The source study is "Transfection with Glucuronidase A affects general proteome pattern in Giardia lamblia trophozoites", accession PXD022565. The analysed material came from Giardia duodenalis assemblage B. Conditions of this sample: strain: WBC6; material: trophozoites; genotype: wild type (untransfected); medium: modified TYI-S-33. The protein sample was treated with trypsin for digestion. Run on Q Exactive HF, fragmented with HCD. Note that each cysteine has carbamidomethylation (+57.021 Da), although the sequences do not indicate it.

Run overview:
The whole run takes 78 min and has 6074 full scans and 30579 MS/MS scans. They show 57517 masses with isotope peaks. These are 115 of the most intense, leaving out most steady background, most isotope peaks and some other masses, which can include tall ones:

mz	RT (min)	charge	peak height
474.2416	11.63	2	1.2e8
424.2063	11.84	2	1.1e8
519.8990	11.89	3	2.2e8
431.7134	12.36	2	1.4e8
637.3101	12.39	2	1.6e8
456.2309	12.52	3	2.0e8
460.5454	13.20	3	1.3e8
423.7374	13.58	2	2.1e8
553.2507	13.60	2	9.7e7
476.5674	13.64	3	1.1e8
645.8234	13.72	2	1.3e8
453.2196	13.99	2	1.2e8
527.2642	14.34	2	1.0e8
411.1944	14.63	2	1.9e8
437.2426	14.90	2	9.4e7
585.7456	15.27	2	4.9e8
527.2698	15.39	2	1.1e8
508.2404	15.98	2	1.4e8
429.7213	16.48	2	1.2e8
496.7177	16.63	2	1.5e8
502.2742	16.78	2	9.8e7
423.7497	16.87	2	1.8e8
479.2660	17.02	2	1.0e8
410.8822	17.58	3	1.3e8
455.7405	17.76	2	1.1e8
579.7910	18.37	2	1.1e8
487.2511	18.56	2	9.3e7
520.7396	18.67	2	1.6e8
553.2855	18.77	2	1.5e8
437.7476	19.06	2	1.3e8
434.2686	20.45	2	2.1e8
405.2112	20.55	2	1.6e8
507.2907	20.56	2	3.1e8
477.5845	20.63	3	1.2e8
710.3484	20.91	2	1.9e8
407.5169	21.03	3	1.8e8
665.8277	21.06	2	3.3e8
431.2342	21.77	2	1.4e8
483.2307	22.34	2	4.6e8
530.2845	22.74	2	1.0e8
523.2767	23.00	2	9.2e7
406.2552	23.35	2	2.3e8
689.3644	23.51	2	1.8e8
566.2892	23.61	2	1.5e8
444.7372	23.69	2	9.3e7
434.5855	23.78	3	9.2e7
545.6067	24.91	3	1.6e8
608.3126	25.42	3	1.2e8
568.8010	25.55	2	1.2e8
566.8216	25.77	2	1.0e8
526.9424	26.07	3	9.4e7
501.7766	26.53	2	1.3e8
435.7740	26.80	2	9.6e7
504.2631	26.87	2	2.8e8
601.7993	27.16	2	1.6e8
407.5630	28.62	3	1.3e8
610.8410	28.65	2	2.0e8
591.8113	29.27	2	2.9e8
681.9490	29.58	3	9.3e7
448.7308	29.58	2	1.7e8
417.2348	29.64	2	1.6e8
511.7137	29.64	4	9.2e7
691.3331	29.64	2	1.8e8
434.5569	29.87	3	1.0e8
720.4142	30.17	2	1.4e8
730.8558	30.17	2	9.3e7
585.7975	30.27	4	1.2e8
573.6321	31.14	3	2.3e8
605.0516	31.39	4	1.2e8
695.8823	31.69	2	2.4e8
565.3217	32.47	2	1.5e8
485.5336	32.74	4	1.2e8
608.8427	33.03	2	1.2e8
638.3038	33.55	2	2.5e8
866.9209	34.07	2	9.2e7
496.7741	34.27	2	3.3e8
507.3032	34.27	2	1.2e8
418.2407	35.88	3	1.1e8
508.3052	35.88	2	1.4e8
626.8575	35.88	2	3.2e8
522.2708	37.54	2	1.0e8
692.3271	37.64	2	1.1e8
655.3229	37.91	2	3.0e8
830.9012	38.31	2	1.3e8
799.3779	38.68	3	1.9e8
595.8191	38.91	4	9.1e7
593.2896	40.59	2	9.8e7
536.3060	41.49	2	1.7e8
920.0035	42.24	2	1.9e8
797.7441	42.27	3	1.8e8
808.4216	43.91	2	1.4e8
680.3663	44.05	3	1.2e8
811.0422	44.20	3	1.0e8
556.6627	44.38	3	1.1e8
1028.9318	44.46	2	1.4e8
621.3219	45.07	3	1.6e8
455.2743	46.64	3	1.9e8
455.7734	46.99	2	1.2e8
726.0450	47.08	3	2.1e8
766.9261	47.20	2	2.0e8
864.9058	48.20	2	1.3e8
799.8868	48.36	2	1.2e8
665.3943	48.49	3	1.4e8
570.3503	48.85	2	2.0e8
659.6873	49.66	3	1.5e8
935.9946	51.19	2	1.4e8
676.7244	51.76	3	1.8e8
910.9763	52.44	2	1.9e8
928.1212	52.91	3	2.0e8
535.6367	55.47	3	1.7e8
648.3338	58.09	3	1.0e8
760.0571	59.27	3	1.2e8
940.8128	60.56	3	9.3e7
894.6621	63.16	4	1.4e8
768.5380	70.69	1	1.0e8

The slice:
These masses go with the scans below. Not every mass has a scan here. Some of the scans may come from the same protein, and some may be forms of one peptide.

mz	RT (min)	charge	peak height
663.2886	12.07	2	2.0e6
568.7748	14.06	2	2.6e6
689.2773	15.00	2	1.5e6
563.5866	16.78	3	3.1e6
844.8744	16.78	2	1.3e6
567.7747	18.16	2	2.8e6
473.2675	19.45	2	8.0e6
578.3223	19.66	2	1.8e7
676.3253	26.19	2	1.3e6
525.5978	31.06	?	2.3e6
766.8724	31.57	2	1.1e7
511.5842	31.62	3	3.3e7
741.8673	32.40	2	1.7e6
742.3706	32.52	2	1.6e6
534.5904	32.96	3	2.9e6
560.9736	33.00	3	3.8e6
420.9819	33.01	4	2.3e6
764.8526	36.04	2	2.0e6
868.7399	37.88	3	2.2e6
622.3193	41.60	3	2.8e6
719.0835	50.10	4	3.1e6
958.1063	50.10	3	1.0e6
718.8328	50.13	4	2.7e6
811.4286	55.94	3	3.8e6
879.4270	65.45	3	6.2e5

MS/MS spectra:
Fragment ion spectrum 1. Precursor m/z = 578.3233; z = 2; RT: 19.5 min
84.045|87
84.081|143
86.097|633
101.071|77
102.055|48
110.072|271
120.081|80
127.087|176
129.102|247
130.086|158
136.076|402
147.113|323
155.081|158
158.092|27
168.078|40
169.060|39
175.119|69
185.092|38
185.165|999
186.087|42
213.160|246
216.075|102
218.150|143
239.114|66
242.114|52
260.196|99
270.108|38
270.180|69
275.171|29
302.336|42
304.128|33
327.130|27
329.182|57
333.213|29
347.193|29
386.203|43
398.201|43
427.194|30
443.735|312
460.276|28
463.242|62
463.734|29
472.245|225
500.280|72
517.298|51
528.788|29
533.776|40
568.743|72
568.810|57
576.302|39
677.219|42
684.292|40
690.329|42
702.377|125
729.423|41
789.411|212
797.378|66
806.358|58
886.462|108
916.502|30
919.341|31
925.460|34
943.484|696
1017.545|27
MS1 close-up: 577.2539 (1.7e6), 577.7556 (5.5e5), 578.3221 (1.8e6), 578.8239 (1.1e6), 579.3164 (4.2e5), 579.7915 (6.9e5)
Annotation:
147.113 → y1
260.196 → y2
517.298 → y4
702.377 → y6
789.411 → y7
886.462 → y8
443.735 → y8²⁺
943.484 → y9
472.245 → y9²⁺
528.788 → y10²⁺
213.160 → b2
270.180 → b3
129.102 → y1-H2O
130.086 → y1-NH3
386.203 → y7-H2O²⁺
463.242 → y9-H2O²⁺
463.734 → y9-NH3²⁺
185.165 → a2
127.087 → internal GP-CO
155.081 → internal GP
158.092 → internal GQ-CO
185.092 → internal PS
186.087 → internal GQ
242.114 → internal GPS
84.045 → imm(E-H2O)
84.081 → imm(K-NH3)
86.097 → imm(L/I)
101.071 → imm(Q)
102.055 → imm(E)
Ranking:
#1 VIGPSGQQEIK | confident, 99%

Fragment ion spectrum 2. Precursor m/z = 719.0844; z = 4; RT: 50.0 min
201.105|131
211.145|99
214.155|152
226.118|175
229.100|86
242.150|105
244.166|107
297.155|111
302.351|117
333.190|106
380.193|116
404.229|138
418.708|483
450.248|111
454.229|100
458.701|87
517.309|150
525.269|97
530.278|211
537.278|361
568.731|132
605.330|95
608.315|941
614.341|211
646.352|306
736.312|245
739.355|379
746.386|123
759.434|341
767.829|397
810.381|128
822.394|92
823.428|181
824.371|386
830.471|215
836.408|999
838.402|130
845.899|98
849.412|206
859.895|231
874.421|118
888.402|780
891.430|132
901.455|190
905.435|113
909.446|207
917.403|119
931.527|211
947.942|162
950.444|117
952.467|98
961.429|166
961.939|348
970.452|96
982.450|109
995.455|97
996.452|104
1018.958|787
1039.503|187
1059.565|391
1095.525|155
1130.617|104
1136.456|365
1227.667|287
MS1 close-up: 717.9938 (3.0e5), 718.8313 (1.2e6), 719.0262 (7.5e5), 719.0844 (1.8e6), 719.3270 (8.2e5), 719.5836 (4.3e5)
Annotation:
450.248 → y3
537.278 → y4
608.315 → y5
739.355 → y6
836.408 → y7
418.708 → y7²⁺
950.444 → y8
1136.456 → b9
568.731 → b9²⁺
767.829 → b13²⁺
824.371 → b14²⁺
859.895 → b15²⁺
888.402 → b16²⁺
961.939 → b17²⁺
1018.958 → b18²⁺
201.105 → internal PM-CO
229.100 → internal PM
242.150 → internal LAG
Ranking:
#1 YDDARDERDPPGFLAGFNPMASFQR at M+1 | fairly confident, 90%

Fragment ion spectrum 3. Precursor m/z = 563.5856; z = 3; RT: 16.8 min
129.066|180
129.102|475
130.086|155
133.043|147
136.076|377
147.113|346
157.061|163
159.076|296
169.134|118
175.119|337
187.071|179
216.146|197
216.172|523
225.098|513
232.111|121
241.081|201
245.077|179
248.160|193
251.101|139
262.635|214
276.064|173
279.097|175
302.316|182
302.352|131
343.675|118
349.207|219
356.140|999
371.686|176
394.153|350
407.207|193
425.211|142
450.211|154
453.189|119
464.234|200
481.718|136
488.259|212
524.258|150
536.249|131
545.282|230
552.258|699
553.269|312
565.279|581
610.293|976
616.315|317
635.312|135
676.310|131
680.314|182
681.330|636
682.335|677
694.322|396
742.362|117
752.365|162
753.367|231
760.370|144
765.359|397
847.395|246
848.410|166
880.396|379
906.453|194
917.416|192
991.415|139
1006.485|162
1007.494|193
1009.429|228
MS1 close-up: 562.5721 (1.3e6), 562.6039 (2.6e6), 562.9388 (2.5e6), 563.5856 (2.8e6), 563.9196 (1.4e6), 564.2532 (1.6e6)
Annotation:
147.113 → y1
248.160 → y2
349.207 → y3
464.234 → y4
565.279 → y5
694.322 → y6
765.359 → y7
880.396 → y8
1009.429 → y9
225.098 → b2
356.140 → b3
453.189 → b4
552.258 → b5
680.314 → b6
129.102 → y1-H2O
130.086 → y1-NH3
676.310 → y6-H2O
991.415 → y9-H2O
Ranking:
#1 SHMPVQEDAETDTTK | confident, 99%
Likely co-fragmented peptide: HGPPVGASGSSAAGGASYR/3 at m/z 562.60, with y1 175.119, y3 425.211, b5 488.259, b6 545.282, y5 553.269, y6 610.293, b7 616.315, y7 681.330, y8 752.365, b9 760.370

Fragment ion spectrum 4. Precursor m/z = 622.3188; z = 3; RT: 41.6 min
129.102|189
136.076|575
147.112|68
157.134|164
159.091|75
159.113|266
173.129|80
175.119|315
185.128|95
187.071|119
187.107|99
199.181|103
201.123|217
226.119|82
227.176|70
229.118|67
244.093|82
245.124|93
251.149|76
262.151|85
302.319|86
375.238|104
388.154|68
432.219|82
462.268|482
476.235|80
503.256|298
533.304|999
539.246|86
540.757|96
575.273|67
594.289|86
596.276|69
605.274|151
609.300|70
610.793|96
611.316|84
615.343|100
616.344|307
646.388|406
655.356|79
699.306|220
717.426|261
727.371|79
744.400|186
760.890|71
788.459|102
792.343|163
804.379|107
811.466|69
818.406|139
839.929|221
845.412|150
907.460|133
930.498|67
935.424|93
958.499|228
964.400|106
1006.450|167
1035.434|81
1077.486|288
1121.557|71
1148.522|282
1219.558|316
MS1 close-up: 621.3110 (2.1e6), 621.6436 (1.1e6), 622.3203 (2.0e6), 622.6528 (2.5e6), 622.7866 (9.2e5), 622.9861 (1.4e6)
Annotation:
175.119 → y1
262.151 → y2
375.238 → y3
462.268 → y4
533.304 → y5
646.388 → y6
717.426 → y7
788.459 → y8
227.176 → b2
594.289 → b5
1006.450 → b9
1077.486 → b10
539.246 → b10²⁺
1148.522 → b11
1219.558 → b12
245.124 → y2-NH3
199.181 → a2
157.134 → internal AI-CO
173.129 → internal SI-CO
185.128 → internal AI
187.071 → internal DA
201.123 → internal SI
229.118 → internal LD
Ranking:
#1 LLDDHPEDAAAAIASISR | confident, 99%
Protein: Radial spokehead-like protein (QR46_2406, A0A132NU50)

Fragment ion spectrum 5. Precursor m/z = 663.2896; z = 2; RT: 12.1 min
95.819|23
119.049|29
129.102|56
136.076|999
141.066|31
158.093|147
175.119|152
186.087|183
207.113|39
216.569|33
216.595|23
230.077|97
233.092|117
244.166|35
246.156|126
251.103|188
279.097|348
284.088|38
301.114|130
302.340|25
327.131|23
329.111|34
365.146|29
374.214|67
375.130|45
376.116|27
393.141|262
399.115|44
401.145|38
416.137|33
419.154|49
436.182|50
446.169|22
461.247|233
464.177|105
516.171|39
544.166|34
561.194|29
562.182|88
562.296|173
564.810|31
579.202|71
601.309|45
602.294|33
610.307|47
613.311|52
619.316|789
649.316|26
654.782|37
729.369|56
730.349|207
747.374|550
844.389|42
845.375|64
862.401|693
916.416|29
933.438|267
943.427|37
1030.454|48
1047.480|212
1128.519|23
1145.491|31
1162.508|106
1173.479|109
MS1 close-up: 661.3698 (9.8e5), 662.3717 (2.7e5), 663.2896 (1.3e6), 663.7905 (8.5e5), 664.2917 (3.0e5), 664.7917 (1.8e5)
Annotation:
175.119 → y1
246.156 → y2
374.214 → y3
461.247 → y4
562.296 → y5
619.316 → y6
747.374 → y7
862.401 → y8
933.438 → y9
1047.480 → y10
1162.508 → y11
279.097 → b2
393.141 → b3
464.177 → b4
579.202 → b5
158.093 → y1-NH3
601.309 → y6-H2O
602.294 → y6-NH3
729.369 → y7-H2O
730.349 → y7-NH3
844.389 → y8-H2O
845.375 → y8-NH3
916.416 → y9-NH3
1030.454 → y10-NH3
1145.491 → y11-NH3
375.130 → b3-H2O
376.116 → b3-NH3
446.169 → b4-H2O
561.194 → b5-H2O
562.182 → b5-NH3
251.103 → a2
365.146 → a3
436.182 → a4
654.782 → p-NH3²⁺
186.087 → internal NA
230.077 → internal DN
301.114 → internal DNA
136.076 → imm(Y)
Ranking:
#1 YDNADQGTSQAR | confident, 99%
Protein: Protein transport protein SEC23 (QR46_4109, A0A132NPK6)

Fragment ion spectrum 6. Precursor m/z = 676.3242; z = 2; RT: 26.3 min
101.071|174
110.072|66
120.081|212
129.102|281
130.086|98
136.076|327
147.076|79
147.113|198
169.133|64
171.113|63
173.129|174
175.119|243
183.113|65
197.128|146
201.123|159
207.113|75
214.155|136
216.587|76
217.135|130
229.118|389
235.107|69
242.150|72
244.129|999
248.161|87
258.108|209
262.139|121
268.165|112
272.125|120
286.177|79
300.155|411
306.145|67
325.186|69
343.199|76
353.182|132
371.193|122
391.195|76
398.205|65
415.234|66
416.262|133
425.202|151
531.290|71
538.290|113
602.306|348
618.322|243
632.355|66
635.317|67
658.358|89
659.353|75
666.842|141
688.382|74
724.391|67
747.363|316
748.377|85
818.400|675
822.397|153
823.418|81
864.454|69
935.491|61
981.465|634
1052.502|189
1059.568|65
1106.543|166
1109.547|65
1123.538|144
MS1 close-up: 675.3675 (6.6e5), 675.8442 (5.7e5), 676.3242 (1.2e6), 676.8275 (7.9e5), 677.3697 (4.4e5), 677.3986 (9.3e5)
Annotation:
175.119 → y1
416.262 → y3
531.290 → y4
618.322 → y5
747.363 → y6
818.400 → y7
981.465 → y8
1052.502 → y9
1123.538 → y10
229.118 → b2
300.155 → b3
371.193 → b4
353.182 → b4-H2O
201.123 → a2
343.199 → a4
207.113 → internal AY-CO
214.155 → internal QL-CO
235.107 → internal AY
242.150 → internal QL
258.108 → internal DAA
306.145 → internal AAY
101.071 → imm(Q)
136.076 → imm(Y)
Ranking:
#1 LDAAYAESDQLR | fairly confident, 90%
Protein: Radial spokehead-like protein (QR46_2406, A0A132NU50)

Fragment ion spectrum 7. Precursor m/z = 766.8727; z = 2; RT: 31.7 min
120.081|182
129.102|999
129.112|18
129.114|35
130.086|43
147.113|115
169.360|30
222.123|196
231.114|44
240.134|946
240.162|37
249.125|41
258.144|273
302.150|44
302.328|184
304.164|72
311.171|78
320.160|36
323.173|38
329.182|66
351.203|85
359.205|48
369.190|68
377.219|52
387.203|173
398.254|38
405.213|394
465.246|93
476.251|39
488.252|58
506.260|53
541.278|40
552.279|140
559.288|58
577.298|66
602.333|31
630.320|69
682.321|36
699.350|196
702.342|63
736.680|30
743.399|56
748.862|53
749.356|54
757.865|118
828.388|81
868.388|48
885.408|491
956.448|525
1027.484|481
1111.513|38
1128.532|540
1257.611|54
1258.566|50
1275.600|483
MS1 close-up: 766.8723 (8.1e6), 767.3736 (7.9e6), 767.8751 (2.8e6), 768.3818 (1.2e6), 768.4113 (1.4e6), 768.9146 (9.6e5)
Annotation:
147.113 → y1
351.203 → y3
465.246 → y4
552.279 → y5
699.350 → y6
828.388 → y7
885.408 → y8
956.448 → y9
1027.484 → y10
1128.532 → y11
1275.600 → y12
258.144 → b2
405.213 → b3
506.260 → b4
577.298 → b5
129.102 → y1-H2O
130.086 → y1-NH3
682.321 → y6-NH3
868.388 → y8-NH3
1111.513 → y11-NH3
1258.566 → y12-NH3
240.134 → b2-H2O
387.203 → b3-H2O
488.252 → b4-H2O
559.288 → b5-H2O
630.320 → b6-H2O
377.219 → a3
757.865 → p-H2O²⁺
231.114 → internal FT-H2O
249.125 → internal FT
302.150 → internal FTA-H2O
320.160 → internal FTA
120.081 → imm(F)
Ranking:
#1 EKFTAAGEFSNGFK | confident, 99%

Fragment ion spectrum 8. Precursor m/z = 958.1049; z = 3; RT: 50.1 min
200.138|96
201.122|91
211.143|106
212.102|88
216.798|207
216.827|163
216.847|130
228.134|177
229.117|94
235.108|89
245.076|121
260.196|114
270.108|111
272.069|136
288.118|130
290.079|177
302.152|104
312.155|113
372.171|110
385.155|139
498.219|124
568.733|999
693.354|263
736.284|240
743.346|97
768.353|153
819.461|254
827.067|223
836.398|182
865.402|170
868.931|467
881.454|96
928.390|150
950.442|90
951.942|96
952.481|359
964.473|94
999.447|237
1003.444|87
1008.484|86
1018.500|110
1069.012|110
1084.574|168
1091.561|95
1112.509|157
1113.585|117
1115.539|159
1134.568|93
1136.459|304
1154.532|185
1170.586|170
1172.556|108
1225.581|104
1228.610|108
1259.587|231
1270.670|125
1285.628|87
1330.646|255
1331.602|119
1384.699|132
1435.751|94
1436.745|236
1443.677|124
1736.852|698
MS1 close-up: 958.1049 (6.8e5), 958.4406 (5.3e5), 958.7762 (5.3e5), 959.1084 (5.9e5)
Annotation:
836.398 → y7
950.442 → y8
1154.532 → y10
1225.581 → y11
1736.852 → y16
868.931 → y16²⁺
1069.012 → y19²⁺
827.067 → y22³⁺
865.402 → y23³⁺
736.284 → b6
1136.459 → b9
568.733 → b9²⁺
Ranking:
#1 YDDARDERDPPGFLAGFNPMASFQR | fairly confident, 90%

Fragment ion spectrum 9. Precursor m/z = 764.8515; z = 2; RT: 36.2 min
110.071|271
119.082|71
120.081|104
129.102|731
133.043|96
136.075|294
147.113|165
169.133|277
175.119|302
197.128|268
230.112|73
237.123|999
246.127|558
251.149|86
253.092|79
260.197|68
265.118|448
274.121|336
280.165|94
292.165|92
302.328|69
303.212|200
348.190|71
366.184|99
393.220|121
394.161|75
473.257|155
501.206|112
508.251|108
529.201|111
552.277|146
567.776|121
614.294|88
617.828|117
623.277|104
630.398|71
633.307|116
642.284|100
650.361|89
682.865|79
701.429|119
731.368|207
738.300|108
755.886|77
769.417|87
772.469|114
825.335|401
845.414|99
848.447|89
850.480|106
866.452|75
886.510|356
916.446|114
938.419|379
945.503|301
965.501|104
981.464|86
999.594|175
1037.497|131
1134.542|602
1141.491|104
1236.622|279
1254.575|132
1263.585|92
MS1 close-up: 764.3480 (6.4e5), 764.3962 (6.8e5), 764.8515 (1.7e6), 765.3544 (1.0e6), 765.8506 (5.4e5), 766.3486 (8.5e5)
Annotation:
175.119 → y1
393.220 → y3
508.251 → y4
623.277 → y5
738.300 → y6
825.335 → y7
938.419 → y8
1037.497 → y9
1134.542 → y10
567.776 → y10²⁺
1263.585 → y11
265.118 → b2
394.161 → b3
237.123 → a2
120.081 → imm(F)
136.075 → imm(Y)
Ranking:
#1 TYEPVLSDDDFAR at M+1 | confident, 99%
Protein: Radial spokehead-like protein (QR46_2406, A0A132NU50)

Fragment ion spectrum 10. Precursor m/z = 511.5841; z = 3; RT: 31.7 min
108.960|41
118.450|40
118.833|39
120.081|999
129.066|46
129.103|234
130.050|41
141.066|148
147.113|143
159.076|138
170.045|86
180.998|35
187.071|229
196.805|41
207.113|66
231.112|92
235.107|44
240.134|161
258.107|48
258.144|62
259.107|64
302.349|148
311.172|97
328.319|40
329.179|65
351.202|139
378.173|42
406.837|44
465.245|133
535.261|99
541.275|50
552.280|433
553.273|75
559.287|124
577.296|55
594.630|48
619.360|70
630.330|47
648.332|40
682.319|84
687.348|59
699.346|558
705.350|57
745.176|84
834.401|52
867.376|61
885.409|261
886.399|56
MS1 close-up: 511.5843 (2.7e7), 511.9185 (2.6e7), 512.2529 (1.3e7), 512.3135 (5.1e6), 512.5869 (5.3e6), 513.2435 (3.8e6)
The same neutral mass as scan 7, in a different charge state and at about the same time. The peaks in common include scan 7's b2, b5, y1, y3, y4, y5, y6 and y8.
Annotation:
147.113 → y1
351.202 → y3
465.245 → y4
552.280 → y5
699.346 → y6
885.409 → y8
258.144 → b2
577.296 → b5
648.332 → b6
705.350 → b7
834.401 → b8
129.103 → y1-H2O
682.319 → y6-NH3
240.134 → b2-H2O
559.287 → b5-H2O
630.330 → b6-H2O
687.348 → b7-H2O
129.066 → internal AG
159.076 → internal GE-CO
187.071 → internal GE
207.113 → internal FS-CO
235.107 → internal FS
258.107 → internal AGE
120.081 → imm(F)
Ranking:
#1 EKFTAAGEFSNGFK | confident, 99%

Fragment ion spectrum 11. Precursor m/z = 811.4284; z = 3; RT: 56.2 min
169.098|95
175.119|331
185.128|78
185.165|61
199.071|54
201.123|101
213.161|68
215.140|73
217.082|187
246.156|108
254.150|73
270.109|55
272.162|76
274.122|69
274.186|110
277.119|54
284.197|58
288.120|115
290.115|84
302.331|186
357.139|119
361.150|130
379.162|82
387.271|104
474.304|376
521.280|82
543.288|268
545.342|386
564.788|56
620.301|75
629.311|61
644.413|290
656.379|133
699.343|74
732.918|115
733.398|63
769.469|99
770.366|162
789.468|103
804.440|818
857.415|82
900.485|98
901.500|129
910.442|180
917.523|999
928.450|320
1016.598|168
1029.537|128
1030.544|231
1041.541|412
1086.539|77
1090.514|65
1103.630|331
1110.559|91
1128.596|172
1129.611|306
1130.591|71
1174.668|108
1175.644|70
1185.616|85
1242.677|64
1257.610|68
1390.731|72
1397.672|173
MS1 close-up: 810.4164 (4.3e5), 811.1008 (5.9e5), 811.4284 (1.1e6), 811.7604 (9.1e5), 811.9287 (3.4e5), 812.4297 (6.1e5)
Annotation:
175.119 → y1
274.186 → y2
387.271 → y3
474.304 → y4
545.342 → y5
644.413 → y6
804.440 → y7
917.523 → y8
1016.598 → y9
1103.630 → y10
1174.668 → y11
1390.731 → y13
857.415 → b7
928.450 → b8
1041.541 → b9
521.280 → b9²⁺
564.788 → b10²⁺
1257.610 → b11
629.311 → b11²⁺
900.485 → y8-NH3
910.442 → b8-H2O
1110.559 → b10-H2O
620.301 → b11-H2O²⁺
1397.672 → b13-H2O
699.343 → b13-H2O²⁺
185.128 → internal AI
185.165 → internal VL-CO
199.071 → internal SE-H2O
201.123 → internal IS
213.161 → internal VL
217.082 → internal SE
254.150 → internal ISA-H2O
270.109 → internal SEA-H2O
272.162 → internal ISA
274.122 → internal LC
288.120 → internal SEA
Ranking:
#1 YLHENISAISEASVLCVASLVR at M+1 | confident, 99%

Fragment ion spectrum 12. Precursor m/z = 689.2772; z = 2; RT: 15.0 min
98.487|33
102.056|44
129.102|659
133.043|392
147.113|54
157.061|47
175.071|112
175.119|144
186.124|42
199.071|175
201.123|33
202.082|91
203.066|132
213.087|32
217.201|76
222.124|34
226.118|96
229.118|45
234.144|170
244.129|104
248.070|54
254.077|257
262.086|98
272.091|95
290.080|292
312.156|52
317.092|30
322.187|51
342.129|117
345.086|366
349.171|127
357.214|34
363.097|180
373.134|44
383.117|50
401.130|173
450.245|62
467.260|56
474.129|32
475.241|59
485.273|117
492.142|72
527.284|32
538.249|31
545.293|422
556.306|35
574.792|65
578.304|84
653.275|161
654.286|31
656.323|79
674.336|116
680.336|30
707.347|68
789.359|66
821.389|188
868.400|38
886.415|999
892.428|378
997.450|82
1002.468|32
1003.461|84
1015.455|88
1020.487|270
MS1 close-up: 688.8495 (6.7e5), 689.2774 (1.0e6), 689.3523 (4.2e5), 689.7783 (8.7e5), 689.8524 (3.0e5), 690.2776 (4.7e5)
Annotation:
147.113 → y1
234.144 → y2
349.171 → y3
545.293 → y5
674.336 → y6
789.359 → y7
886.415 → y8
1015.455 → y9
203.066 → b2
363.097 → b3
492.142 → b4
129.102 → y1-H2O
527.284 → y5-H2O
656.323 → y6-H2O
868.400 → y8-H2O
997.450 → y9-H2O
345.086 → b3-H2O
474.129 → b4-H2O
175.071 → a2
312.156 → internal PVD
342.129 → internal EPD
538.249 → internal PDEPV
653.275 → internal PDEPVD
102.056 → imm(E)
133.043 → imm(C(cam))
Ranking:
#1 DSCEPDEPVDSK | confident, 99%
Protein: Radial spokehead-like protein (QR46_2406, A0A132NU50)
Likely co-fragmented peptide: LDKQANEQQFR/2 at m/z 688.85, with y1 175.119, b2 229.118, y2 322.187, b3 357.214, y3 450.245, b4 485.273, b5 556.306, y4 578.304, y5 707.347, y6 821.389, y7 892.428, y8 1020.487

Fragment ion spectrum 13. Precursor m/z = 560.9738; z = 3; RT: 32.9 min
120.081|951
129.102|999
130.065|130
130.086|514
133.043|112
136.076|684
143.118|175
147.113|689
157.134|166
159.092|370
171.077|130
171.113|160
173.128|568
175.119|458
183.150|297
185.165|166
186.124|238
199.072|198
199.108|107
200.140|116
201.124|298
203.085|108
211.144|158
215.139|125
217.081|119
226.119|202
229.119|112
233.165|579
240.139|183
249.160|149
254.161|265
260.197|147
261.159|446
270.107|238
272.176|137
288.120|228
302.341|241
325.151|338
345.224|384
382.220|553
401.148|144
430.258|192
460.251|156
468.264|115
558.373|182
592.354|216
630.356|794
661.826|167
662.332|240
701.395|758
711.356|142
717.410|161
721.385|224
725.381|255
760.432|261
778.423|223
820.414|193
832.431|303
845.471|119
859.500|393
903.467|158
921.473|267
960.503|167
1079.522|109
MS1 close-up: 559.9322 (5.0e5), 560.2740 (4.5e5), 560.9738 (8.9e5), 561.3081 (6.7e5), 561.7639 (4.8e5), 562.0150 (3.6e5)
Annotation:
147.113 → y1
260.197 → y2
717.410 → y6
960.503 → y8
254.161 → b2
382.220 → b3
240.139 → b4²⁺
592.354 → b5
721.385 → b6
778.423 → b7
1079.522 → b9
661.826 → b11²⁺
711.356 → b12²⁺
129.102 → y1-H2O
130.086 → y1-NH3
159.092 → imm(W)
662.332 → b11²⁺+i
Ranking:
#1 RPQPLEGWDKDVLK | confident, 99%
Likely co-fragmented peptide: ESAMAGLDGLR/2 at m/z 560.28, with y1 175.119, b2 217.081, b3 288.120, y3 345.224, y4 460.251, y6 630.356, y7 701.395, y8 832.431, y9 903.467

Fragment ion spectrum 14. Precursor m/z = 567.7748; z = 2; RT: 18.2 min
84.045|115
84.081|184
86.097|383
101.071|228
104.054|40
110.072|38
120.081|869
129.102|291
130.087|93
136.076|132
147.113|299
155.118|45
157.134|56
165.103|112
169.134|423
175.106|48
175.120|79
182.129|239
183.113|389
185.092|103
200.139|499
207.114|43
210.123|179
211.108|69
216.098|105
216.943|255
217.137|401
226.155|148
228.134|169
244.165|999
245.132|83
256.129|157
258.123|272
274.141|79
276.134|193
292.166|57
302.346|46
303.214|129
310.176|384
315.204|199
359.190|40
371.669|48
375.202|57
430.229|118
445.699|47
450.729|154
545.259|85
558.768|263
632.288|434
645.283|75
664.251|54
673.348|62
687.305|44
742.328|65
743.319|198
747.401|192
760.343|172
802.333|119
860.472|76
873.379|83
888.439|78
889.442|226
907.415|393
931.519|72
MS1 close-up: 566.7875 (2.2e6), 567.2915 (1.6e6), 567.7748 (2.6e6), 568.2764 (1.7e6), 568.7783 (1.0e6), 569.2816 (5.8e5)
Annotation:
147.113 → y1
244.165 → y2
315.204 → y3
430.229 → y4
545.259 → y5
632.288 → y6
760.343 → y7
907.415 → y8
228.134 → b2
375.202 → b3
129.102 → y1-H2O
130.087 → y1-NH3
226.155 → y2-H2O
743.319 → y7-NH3
371.669 → y7-H2O²⁺
445.699 → y8-NH3²⁺
210.123 → b2-H2O
211.108 → b2-NH3
687.305 → b6-H2O
802.333 → b7-H2O
873.379 → b8-H2O
101.071 → a1
200.139 → a2
558.768 → p-H2O²⁺
216.098 → internal QS
276.134 → internal FQ
84.045 → imm(Q-NH3)
84.081 → imm(K-NH3)
120.081 → imm(F)
Ranking:
#1 QVFQSDDAPK | confident, 99%

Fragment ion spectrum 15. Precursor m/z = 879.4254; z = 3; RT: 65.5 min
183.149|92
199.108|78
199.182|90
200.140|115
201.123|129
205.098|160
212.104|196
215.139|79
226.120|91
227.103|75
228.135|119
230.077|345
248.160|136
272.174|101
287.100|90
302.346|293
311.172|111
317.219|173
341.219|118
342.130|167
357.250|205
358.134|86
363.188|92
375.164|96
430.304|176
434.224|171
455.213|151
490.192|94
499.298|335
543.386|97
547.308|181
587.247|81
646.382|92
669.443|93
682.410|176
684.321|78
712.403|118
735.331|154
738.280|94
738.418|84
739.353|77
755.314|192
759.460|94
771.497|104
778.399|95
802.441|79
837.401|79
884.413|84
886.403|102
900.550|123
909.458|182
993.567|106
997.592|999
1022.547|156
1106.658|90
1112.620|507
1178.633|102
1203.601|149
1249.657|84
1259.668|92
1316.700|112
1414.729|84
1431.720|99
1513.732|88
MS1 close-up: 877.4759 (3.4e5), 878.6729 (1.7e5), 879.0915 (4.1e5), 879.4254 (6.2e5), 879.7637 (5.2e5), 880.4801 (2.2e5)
Annotation:
317.219 → y3
430.304 → y4
543.386 → y5
771.497 → y7
900.550 → y8
997.592 → y9
499.298 → y9²⁺
1112.620 → y10
1259.668 → y11
1316.700 → y12
1431.720 → y13
1203.601 → y21²⁺
230.077 → b2
358.134 → b3
587.247 → b5
886.403 → b7
1414.729 → y13-NH3
755.314 → b6-H2O
199.108 → internal PE-CO
205.098 → internal GF
227.103 → internal PE
287.100 → internal NDG
342.130 → internal DPE
455.213 → internal PEDI
Ranking:
#1 NDQQTWIGFNDGFDPEDIILGLK at M+1 | fairly confident, 90%
#2 NDQQTWIGFN[+0.9840]DGFDPEDIILGLK | doubtful, 10%
The 1 Da shift has two readings: isotope or deamidation.

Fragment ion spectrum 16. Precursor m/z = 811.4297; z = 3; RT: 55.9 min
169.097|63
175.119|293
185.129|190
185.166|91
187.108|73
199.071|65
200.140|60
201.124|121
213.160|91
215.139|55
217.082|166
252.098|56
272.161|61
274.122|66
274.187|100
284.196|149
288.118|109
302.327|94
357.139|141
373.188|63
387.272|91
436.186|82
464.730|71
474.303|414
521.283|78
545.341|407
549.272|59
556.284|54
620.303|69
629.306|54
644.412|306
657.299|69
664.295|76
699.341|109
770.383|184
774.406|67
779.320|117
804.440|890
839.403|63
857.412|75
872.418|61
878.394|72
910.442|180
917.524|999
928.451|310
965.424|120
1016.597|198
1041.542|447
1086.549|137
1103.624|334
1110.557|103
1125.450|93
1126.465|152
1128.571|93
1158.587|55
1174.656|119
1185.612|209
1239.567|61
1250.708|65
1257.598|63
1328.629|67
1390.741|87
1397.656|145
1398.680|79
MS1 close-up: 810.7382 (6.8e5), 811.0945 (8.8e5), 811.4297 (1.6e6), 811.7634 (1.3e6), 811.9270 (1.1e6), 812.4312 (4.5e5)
Annotation:
175.119 → y1
274.187 → y2
387.272 → y3
474.303 → y4
545.341 → y5
644.412 → y6
804.440 → y7
917.524 → y8
1016.597 → y9
1103.624 → y10
1174.656 → y11
1390.741 → y13
657.299 → b5
770.383 → b6
857.412 → b7
928.451 → b8
464.730 → b8²⁺
1041.542 → b9
1128.571 → b10
1257.598 → b11
629.306 → b11²⁺
839.403 → b7-H2O
910.442 → b8-H2O
1110.557 → b10-H2O
620.303 → b11-H2O²⁺
1397.656 → b13-H2O
699.341 → b13-H2O²⁺
169.097 → internal SV-H2O
185.129 → internal AI
185.166 → internal VL-CO
187.108 → internal SV
199.071 → internal SE-H2O
201.124 → internal IS
213.160 → internal VL
217.082 → internal SE
272.161 → internal ISA
274.122 → internal LC
288.118 → internal SEA
373.188 → internal VLC
Ranking:
#1 YLHENISAISEASVLCVASLVR at M+1 | confident, 99%

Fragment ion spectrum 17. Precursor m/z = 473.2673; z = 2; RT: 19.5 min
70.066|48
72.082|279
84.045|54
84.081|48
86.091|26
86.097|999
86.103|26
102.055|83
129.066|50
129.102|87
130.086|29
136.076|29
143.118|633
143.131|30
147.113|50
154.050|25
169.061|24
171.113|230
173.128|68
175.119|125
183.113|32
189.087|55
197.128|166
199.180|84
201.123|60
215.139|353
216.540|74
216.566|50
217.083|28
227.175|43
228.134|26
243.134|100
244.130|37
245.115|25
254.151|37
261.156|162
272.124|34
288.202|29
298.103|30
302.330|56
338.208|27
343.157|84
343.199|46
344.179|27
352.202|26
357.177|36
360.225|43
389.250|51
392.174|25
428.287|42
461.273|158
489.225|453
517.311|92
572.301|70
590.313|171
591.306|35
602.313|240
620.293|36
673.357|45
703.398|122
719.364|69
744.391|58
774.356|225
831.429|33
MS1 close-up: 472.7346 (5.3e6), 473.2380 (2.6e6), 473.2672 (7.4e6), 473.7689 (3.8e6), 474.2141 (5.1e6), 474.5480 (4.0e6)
Annotation:
147.113 → y1
261.156 → y2
360.225 → y3
461.273 → y4
590.313 → y5
703.398 → y6
352.202 → y6²⁺
243.134 → b2
129.102 → y1-H2O
130.086 → y1-NH3
244.130 → y2-NH3
343.199 → y3-NH3
572.301 → y5-H2O
338.208 → b3-H2O
102.055 → a1
215.139 → a2
173.128 → internal TV-CO
183.113 → internal TV-H2O
199.180 → internal II-CO
201.123 → internal TV
227.175 → internal II
344.179 → internal IET
72.082 → imm(V)
84.045 → imm(E-H2O)
84.081 → imm(K-NH3)
86.097 → imm(L/I)
Ranking:
#1 EIIETVNK | confident, 99%
Likely co-fragmented peptide: AVGDIPGCR/2 at m/z 472.73, with b2 171.113, y1 175.119, b3 228.134, y3 392.174, y4 489.225, y7 774.356

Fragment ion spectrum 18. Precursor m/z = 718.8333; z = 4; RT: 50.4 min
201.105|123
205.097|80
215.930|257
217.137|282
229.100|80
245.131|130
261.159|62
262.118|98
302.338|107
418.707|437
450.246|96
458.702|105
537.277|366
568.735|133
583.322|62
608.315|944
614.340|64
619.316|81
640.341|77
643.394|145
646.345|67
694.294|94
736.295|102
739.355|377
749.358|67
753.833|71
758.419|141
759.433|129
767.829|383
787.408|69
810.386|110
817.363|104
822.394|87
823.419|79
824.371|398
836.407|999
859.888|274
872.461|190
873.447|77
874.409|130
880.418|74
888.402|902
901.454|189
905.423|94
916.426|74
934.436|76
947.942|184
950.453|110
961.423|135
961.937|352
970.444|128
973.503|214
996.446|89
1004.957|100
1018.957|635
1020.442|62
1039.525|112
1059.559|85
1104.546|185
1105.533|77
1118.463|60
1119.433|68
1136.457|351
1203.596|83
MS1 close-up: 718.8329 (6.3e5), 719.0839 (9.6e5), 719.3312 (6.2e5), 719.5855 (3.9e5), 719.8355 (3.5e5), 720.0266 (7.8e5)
The same neutral mass as scan 8, in a different charge state and at about the same time. Shared peaks include that scan's b6, b9, b9²⁺, y7 and y8.
Annotation:
450.246 → y3
537.277 → y4
608.315 → y5
739.355 → y6
836.407 → y7
418.707 → y7²⁺
950.453 → y8
736.295 → b6
1136.457 → b9
568.735 → b9²⁺
694.294 → b12²⁺
767.829 → b13²⁺
824.371 → b14²⁺
859.888 → b15²⁺
888.402 → b16²⁺
961.937 → b17²⁺
1018.957 → b18²⁺
1119.433 → b9-NH3
201.105 → internal PM-CO
205.097 → internal GF
229.100 → internal PM
261.159 → internal FL
262.118 → internal FN
583.322 → internal PPGFLA
Ranking:
#1 YDDARDERDPPGFLAGFNPMASFQR | confident, 99%

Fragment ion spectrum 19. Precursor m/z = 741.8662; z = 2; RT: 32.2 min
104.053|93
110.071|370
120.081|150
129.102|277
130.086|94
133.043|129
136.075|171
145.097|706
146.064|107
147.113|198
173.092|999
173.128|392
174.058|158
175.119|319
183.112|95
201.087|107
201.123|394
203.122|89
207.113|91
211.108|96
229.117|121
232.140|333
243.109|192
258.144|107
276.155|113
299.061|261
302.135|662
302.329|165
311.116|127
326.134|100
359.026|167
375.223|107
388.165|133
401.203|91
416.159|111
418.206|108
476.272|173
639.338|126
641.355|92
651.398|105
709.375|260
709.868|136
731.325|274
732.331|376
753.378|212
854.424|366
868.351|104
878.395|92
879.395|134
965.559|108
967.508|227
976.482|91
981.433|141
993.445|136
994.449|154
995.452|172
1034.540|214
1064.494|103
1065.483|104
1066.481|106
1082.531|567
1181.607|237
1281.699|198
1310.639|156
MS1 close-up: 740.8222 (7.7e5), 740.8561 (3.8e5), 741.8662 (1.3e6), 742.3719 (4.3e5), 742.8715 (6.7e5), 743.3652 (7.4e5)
Annotation:
147.113 → y1
276.155 → y2
375.223 → y3
476.272 → y4
639.338 → y5
753.378 → y6
854.424 → y7
967.508 → y8
1082.531 → y9
1181.607 → y10
1310.639 → y11
173.092 → b2
302.135 → b3
401.203 → b4
129.102 → y1-H2O
130.086 → y1-NH3
258.144 → y2-H2O
145.097 → a2
173.128 → internal TV-CO
183.112 → internal TV-H2O
201.087 → internal AE
201.123 → internal TV
211.108 → internal EV-H2O
229.117 → internal EV
136.075 → imm(Y)
Ranking:
#1 TAEVDLTNYTVEK | confident, 99%

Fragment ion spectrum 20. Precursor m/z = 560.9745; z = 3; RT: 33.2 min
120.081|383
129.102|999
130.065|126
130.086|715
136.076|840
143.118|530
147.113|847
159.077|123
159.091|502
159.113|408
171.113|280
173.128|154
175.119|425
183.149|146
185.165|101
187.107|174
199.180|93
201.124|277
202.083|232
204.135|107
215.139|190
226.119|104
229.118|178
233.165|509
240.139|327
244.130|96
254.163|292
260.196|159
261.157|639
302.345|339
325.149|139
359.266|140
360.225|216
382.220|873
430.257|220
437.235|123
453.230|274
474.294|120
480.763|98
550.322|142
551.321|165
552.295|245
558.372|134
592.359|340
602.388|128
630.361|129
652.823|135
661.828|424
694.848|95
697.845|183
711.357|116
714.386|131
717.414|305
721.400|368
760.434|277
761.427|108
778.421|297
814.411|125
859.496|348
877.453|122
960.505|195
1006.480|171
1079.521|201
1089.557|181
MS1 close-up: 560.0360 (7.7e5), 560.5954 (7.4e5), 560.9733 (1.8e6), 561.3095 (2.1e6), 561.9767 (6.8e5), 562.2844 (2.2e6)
Same precursor as scan 13 and at about the same time. Shared peaks include scan 13's b7, b9, b11²⁺, b12²⁺, y1, y2, y6 and y8.
Annotation:
147.113 → y1
260.196 → y2
359.266 → y3
474.294 → y4
602.388 → y5
717.414 → y6
960.505 → y8
480.763 → y8²⁺
1089.557 → y9
714.386 → y12²⁺
254.163 → b2
382.220 → b3
240.139 → b4²⁺
592.359 → b5
721.400 → b6
778.421 → b7
1079.521 → b9
661.828 → b11²⁺
711.357 → b12²⁺
129.102 → y1-H2O
130.086 → y1-NH3
652.823 → b11-H2O²⁺
159.091 → imm(W)
Ranking:
#1 RPQPLEGWDKDVLK | confident, 99%

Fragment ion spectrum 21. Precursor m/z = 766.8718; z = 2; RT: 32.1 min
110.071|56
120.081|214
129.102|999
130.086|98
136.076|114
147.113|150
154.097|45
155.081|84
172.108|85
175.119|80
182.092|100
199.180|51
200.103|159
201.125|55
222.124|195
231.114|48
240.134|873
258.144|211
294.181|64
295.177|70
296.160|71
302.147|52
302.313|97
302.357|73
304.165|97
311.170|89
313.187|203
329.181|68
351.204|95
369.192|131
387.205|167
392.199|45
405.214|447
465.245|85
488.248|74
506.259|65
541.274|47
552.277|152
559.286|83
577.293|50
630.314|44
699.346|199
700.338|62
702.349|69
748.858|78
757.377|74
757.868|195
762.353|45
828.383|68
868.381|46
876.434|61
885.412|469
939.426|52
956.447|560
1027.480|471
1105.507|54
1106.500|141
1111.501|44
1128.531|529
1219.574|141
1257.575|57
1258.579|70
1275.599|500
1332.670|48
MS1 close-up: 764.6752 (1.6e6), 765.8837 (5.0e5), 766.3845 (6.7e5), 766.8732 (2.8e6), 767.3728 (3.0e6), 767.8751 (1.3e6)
The same neutral mass as scan 10, in a different charge state and at about the same time. The peaks in common include scan 10's b2, b5, y1, y3, y4, y5, y6 and y8.
Annotation:
147.113 → y1
294.181 → y2
351.204 → y3
465.245 → y4
552.277 → y5
699.346 → y6
828.383 → y7
885.412 → y8
956.447 → y9
1027.480 → y10
1128.531 → y11
1275.599 → y12
702.349 → y13²⁺
258.144 → b2
405.214 → b3
506.259 → b4
577.293 → b5
129.102 → y1-H2O
130.086 → y1-NH3
868.381 → y8-NH3
939.426 → y9-NH3
1111.501 → y11-NH3
1257.575 → y12-H2O
1258.579 → y12-NH3
240.134 → b2-H2O
387.205 → b3-H2O
488.248 → b4-H2O
559.286 → b5-H2O
630.314 → b6-H2O
757.868 → p-H2O²⁺
200.103 → internal AAG
120.081 → imm(F)
Ranking:
#1 EKFTAAGEFSNGFK | confident, 99%

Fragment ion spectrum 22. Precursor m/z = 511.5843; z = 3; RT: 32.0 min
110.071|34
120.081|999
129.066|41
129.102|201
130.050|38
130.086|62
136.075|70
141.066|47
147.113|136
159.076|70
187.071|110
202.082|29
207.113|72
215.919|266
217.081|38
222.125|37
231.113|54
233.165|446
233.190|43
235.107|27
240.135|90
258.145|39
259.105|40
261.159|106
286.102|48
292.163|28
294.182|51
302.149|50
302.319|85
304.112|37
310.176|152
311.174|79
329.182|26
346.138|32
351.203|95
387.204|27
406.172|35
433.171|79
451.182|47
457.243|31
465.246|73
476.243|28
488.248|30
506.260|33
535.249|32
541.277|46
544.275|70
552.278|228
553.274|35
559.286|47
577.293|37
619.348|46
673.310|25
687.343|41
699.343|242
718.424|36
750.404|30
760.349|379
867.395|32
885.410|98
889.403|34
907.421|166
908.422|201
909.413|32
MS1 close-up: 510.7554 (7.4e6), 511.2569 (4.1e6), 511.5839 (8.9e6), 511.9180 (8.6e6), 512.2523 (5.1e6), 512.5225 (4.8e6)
Same neutral mass as scan 7, at another charge and at about the same time. Recurring here: that scan's b4, b5, y1, y3, y4, y5, y6 and y8.
Annotation:
147.113 → y1
294.182 → y2
351.203 → y3
465.246 → y4
552.278 → y5
699.343 → y6
885.410 → y8
258.145 → b2
506.260 → b4
577.293 → b5
129.102 → y1-H2O
130.086 → y1-NH3
535.249 → y5-NH3
867.395 → y8-H2O
240.135 → b2-H2O
387.204 → b3-H2O
488.248 → b4-H2O
559.286 → b5-H2O
687.343 → b7-H2O
259.105 → internal SNG
406.172 → internal FSNG
120.081 → imm(F)
Ranking:
#1 EKFTAAGEFSNGFK | confident, 99%
Likely co-fragmented peptide: IFSESFYK/2 at m/z 510.76, with b2 261.159, y2 310.176, y3 457.243, y4 544.275, y6 760.349, y7 907.421

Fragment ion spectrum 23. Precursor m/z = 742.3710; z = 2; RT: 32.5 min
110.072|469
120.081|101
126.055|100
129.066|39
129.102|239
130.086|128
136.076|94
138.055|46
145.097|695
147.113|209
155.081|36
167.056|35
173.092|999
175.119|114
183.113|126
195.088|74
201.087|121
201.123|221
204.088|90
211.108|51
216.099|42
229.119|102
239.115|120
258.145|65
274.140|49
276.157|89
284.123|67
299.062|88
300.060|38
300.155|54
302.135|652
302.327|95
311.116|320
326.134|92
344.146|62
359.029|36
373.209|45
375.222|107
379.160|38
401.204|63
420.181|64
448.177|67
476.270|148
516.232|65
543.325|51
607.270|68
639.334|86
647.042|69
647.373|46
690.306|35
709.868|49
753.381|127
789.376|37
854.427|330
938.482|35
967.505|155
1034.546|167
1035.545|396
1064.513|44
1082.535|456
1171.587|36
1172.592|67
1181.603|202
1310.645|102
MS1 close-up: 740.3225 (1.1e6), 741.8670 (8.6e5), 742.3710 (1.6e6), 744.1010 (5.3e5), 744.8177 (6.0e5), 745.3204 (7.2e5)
Annotation:
147.113 → y1
276.157 → y2
375.222 → y3
476.270 → y4
639.334 → y5
753.381 → y6
854.427 → y7
967.505 → y8
1082.535 → y9
1181.603 → y10
1310.645 → y11
173.092 → b2
302.135 → b3
401.204 → b4
516.232 → b5
129.102 → y1-H2O
130.086 → y1-NH3
258.145 → y2-H2O
1064.513 → y9-H2O
155.081 → b2-H2O
284.123 → b3-H2O
145.097 → a2
274.140 → a3
373.209 → a4
183.113 → internal TV-H2O
201.087 → internal AE
201.123 → internal TV
211.108 → internal EV-H2O
216.099 → internal TN
229.119 → internal EV
300.155 → internal AEV
326.134 → internal EVD-H2O
344.146 → internal EVD
379.160 → internal TNY
136.076 → imm(Y)
Ranking:
#1 TAEVDLTNYTVEK at M+1 | confident, 99%

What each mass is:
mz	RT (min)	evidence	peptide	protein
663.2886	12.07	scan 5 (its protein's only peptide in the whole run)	YDNADQGTSQAR	Protein transport protein SEC23 (A0A132NPK6) (rests on one peptide)
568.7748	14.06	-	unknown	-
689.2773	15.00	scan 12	DSCEPDEPVDSK	Radial spokehead-like protein (A0A132NU50)
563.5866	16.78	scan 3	SHMPVQEDAETDTTK	-
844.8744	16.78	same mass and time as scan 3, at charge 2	SHMPVQEDAETDTTK	-
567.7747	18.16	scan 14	QVFQSDDAPK	-
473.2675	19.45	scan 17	EIIETVNK	-
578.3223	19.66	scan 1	VIGPSGQQEIK	-
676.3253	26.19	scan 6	LDAAYAESDQLR	Radial spokehead-like protein (A0A132NU50)
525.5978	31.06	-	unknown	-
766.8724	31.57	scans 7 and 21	EKFTAAGEFSNGFK	-
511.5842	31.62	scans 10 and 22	EKFTAAGEFSNGFK	-
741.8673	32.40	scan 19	TAEVDLTNYTVEK	-
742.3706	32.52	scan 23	TAEVDLTNYTVEK at M+1	-
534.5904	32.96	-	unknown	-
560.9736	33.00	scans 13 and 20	RPQPLEGWDKDVLK	-
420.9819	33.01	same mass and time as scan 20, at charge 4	RPQPLEGWDKDVLK	-
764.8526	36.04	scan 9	TYEPVLSDDDFAR at M+1	Radial spokehead-like protein (A0A132NU50)
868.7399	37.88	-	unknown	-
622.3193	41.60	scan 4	LLDDHPEDAAAAIASISR	Radial spokehead-like protein (A0A132NU50)
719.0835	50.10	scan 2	YDDARDERDPPGFLAGFNPMASFQR at M+1	-
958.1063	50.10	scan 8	YDDARDERDPPGFLAGFNPMASFQR	-
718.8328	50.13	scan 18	YDDARDERDPPGFLAGFNPMASFQR	-
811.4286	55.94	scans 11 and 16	YLHENISAISEASVLCVASLVR at M+1	-
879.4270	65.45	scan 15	NDQQTWIGFNDGFDPEDIILGLK at M+1	-

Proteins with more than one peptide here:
- Scans 4, 6, 9 and 12: 4 peptides of Radial spokehead-like protein (QR46_2406, A0A132NU50). These scans cover residues 32-49, 66-78, 399-410 and 537-548 of its 842 residues.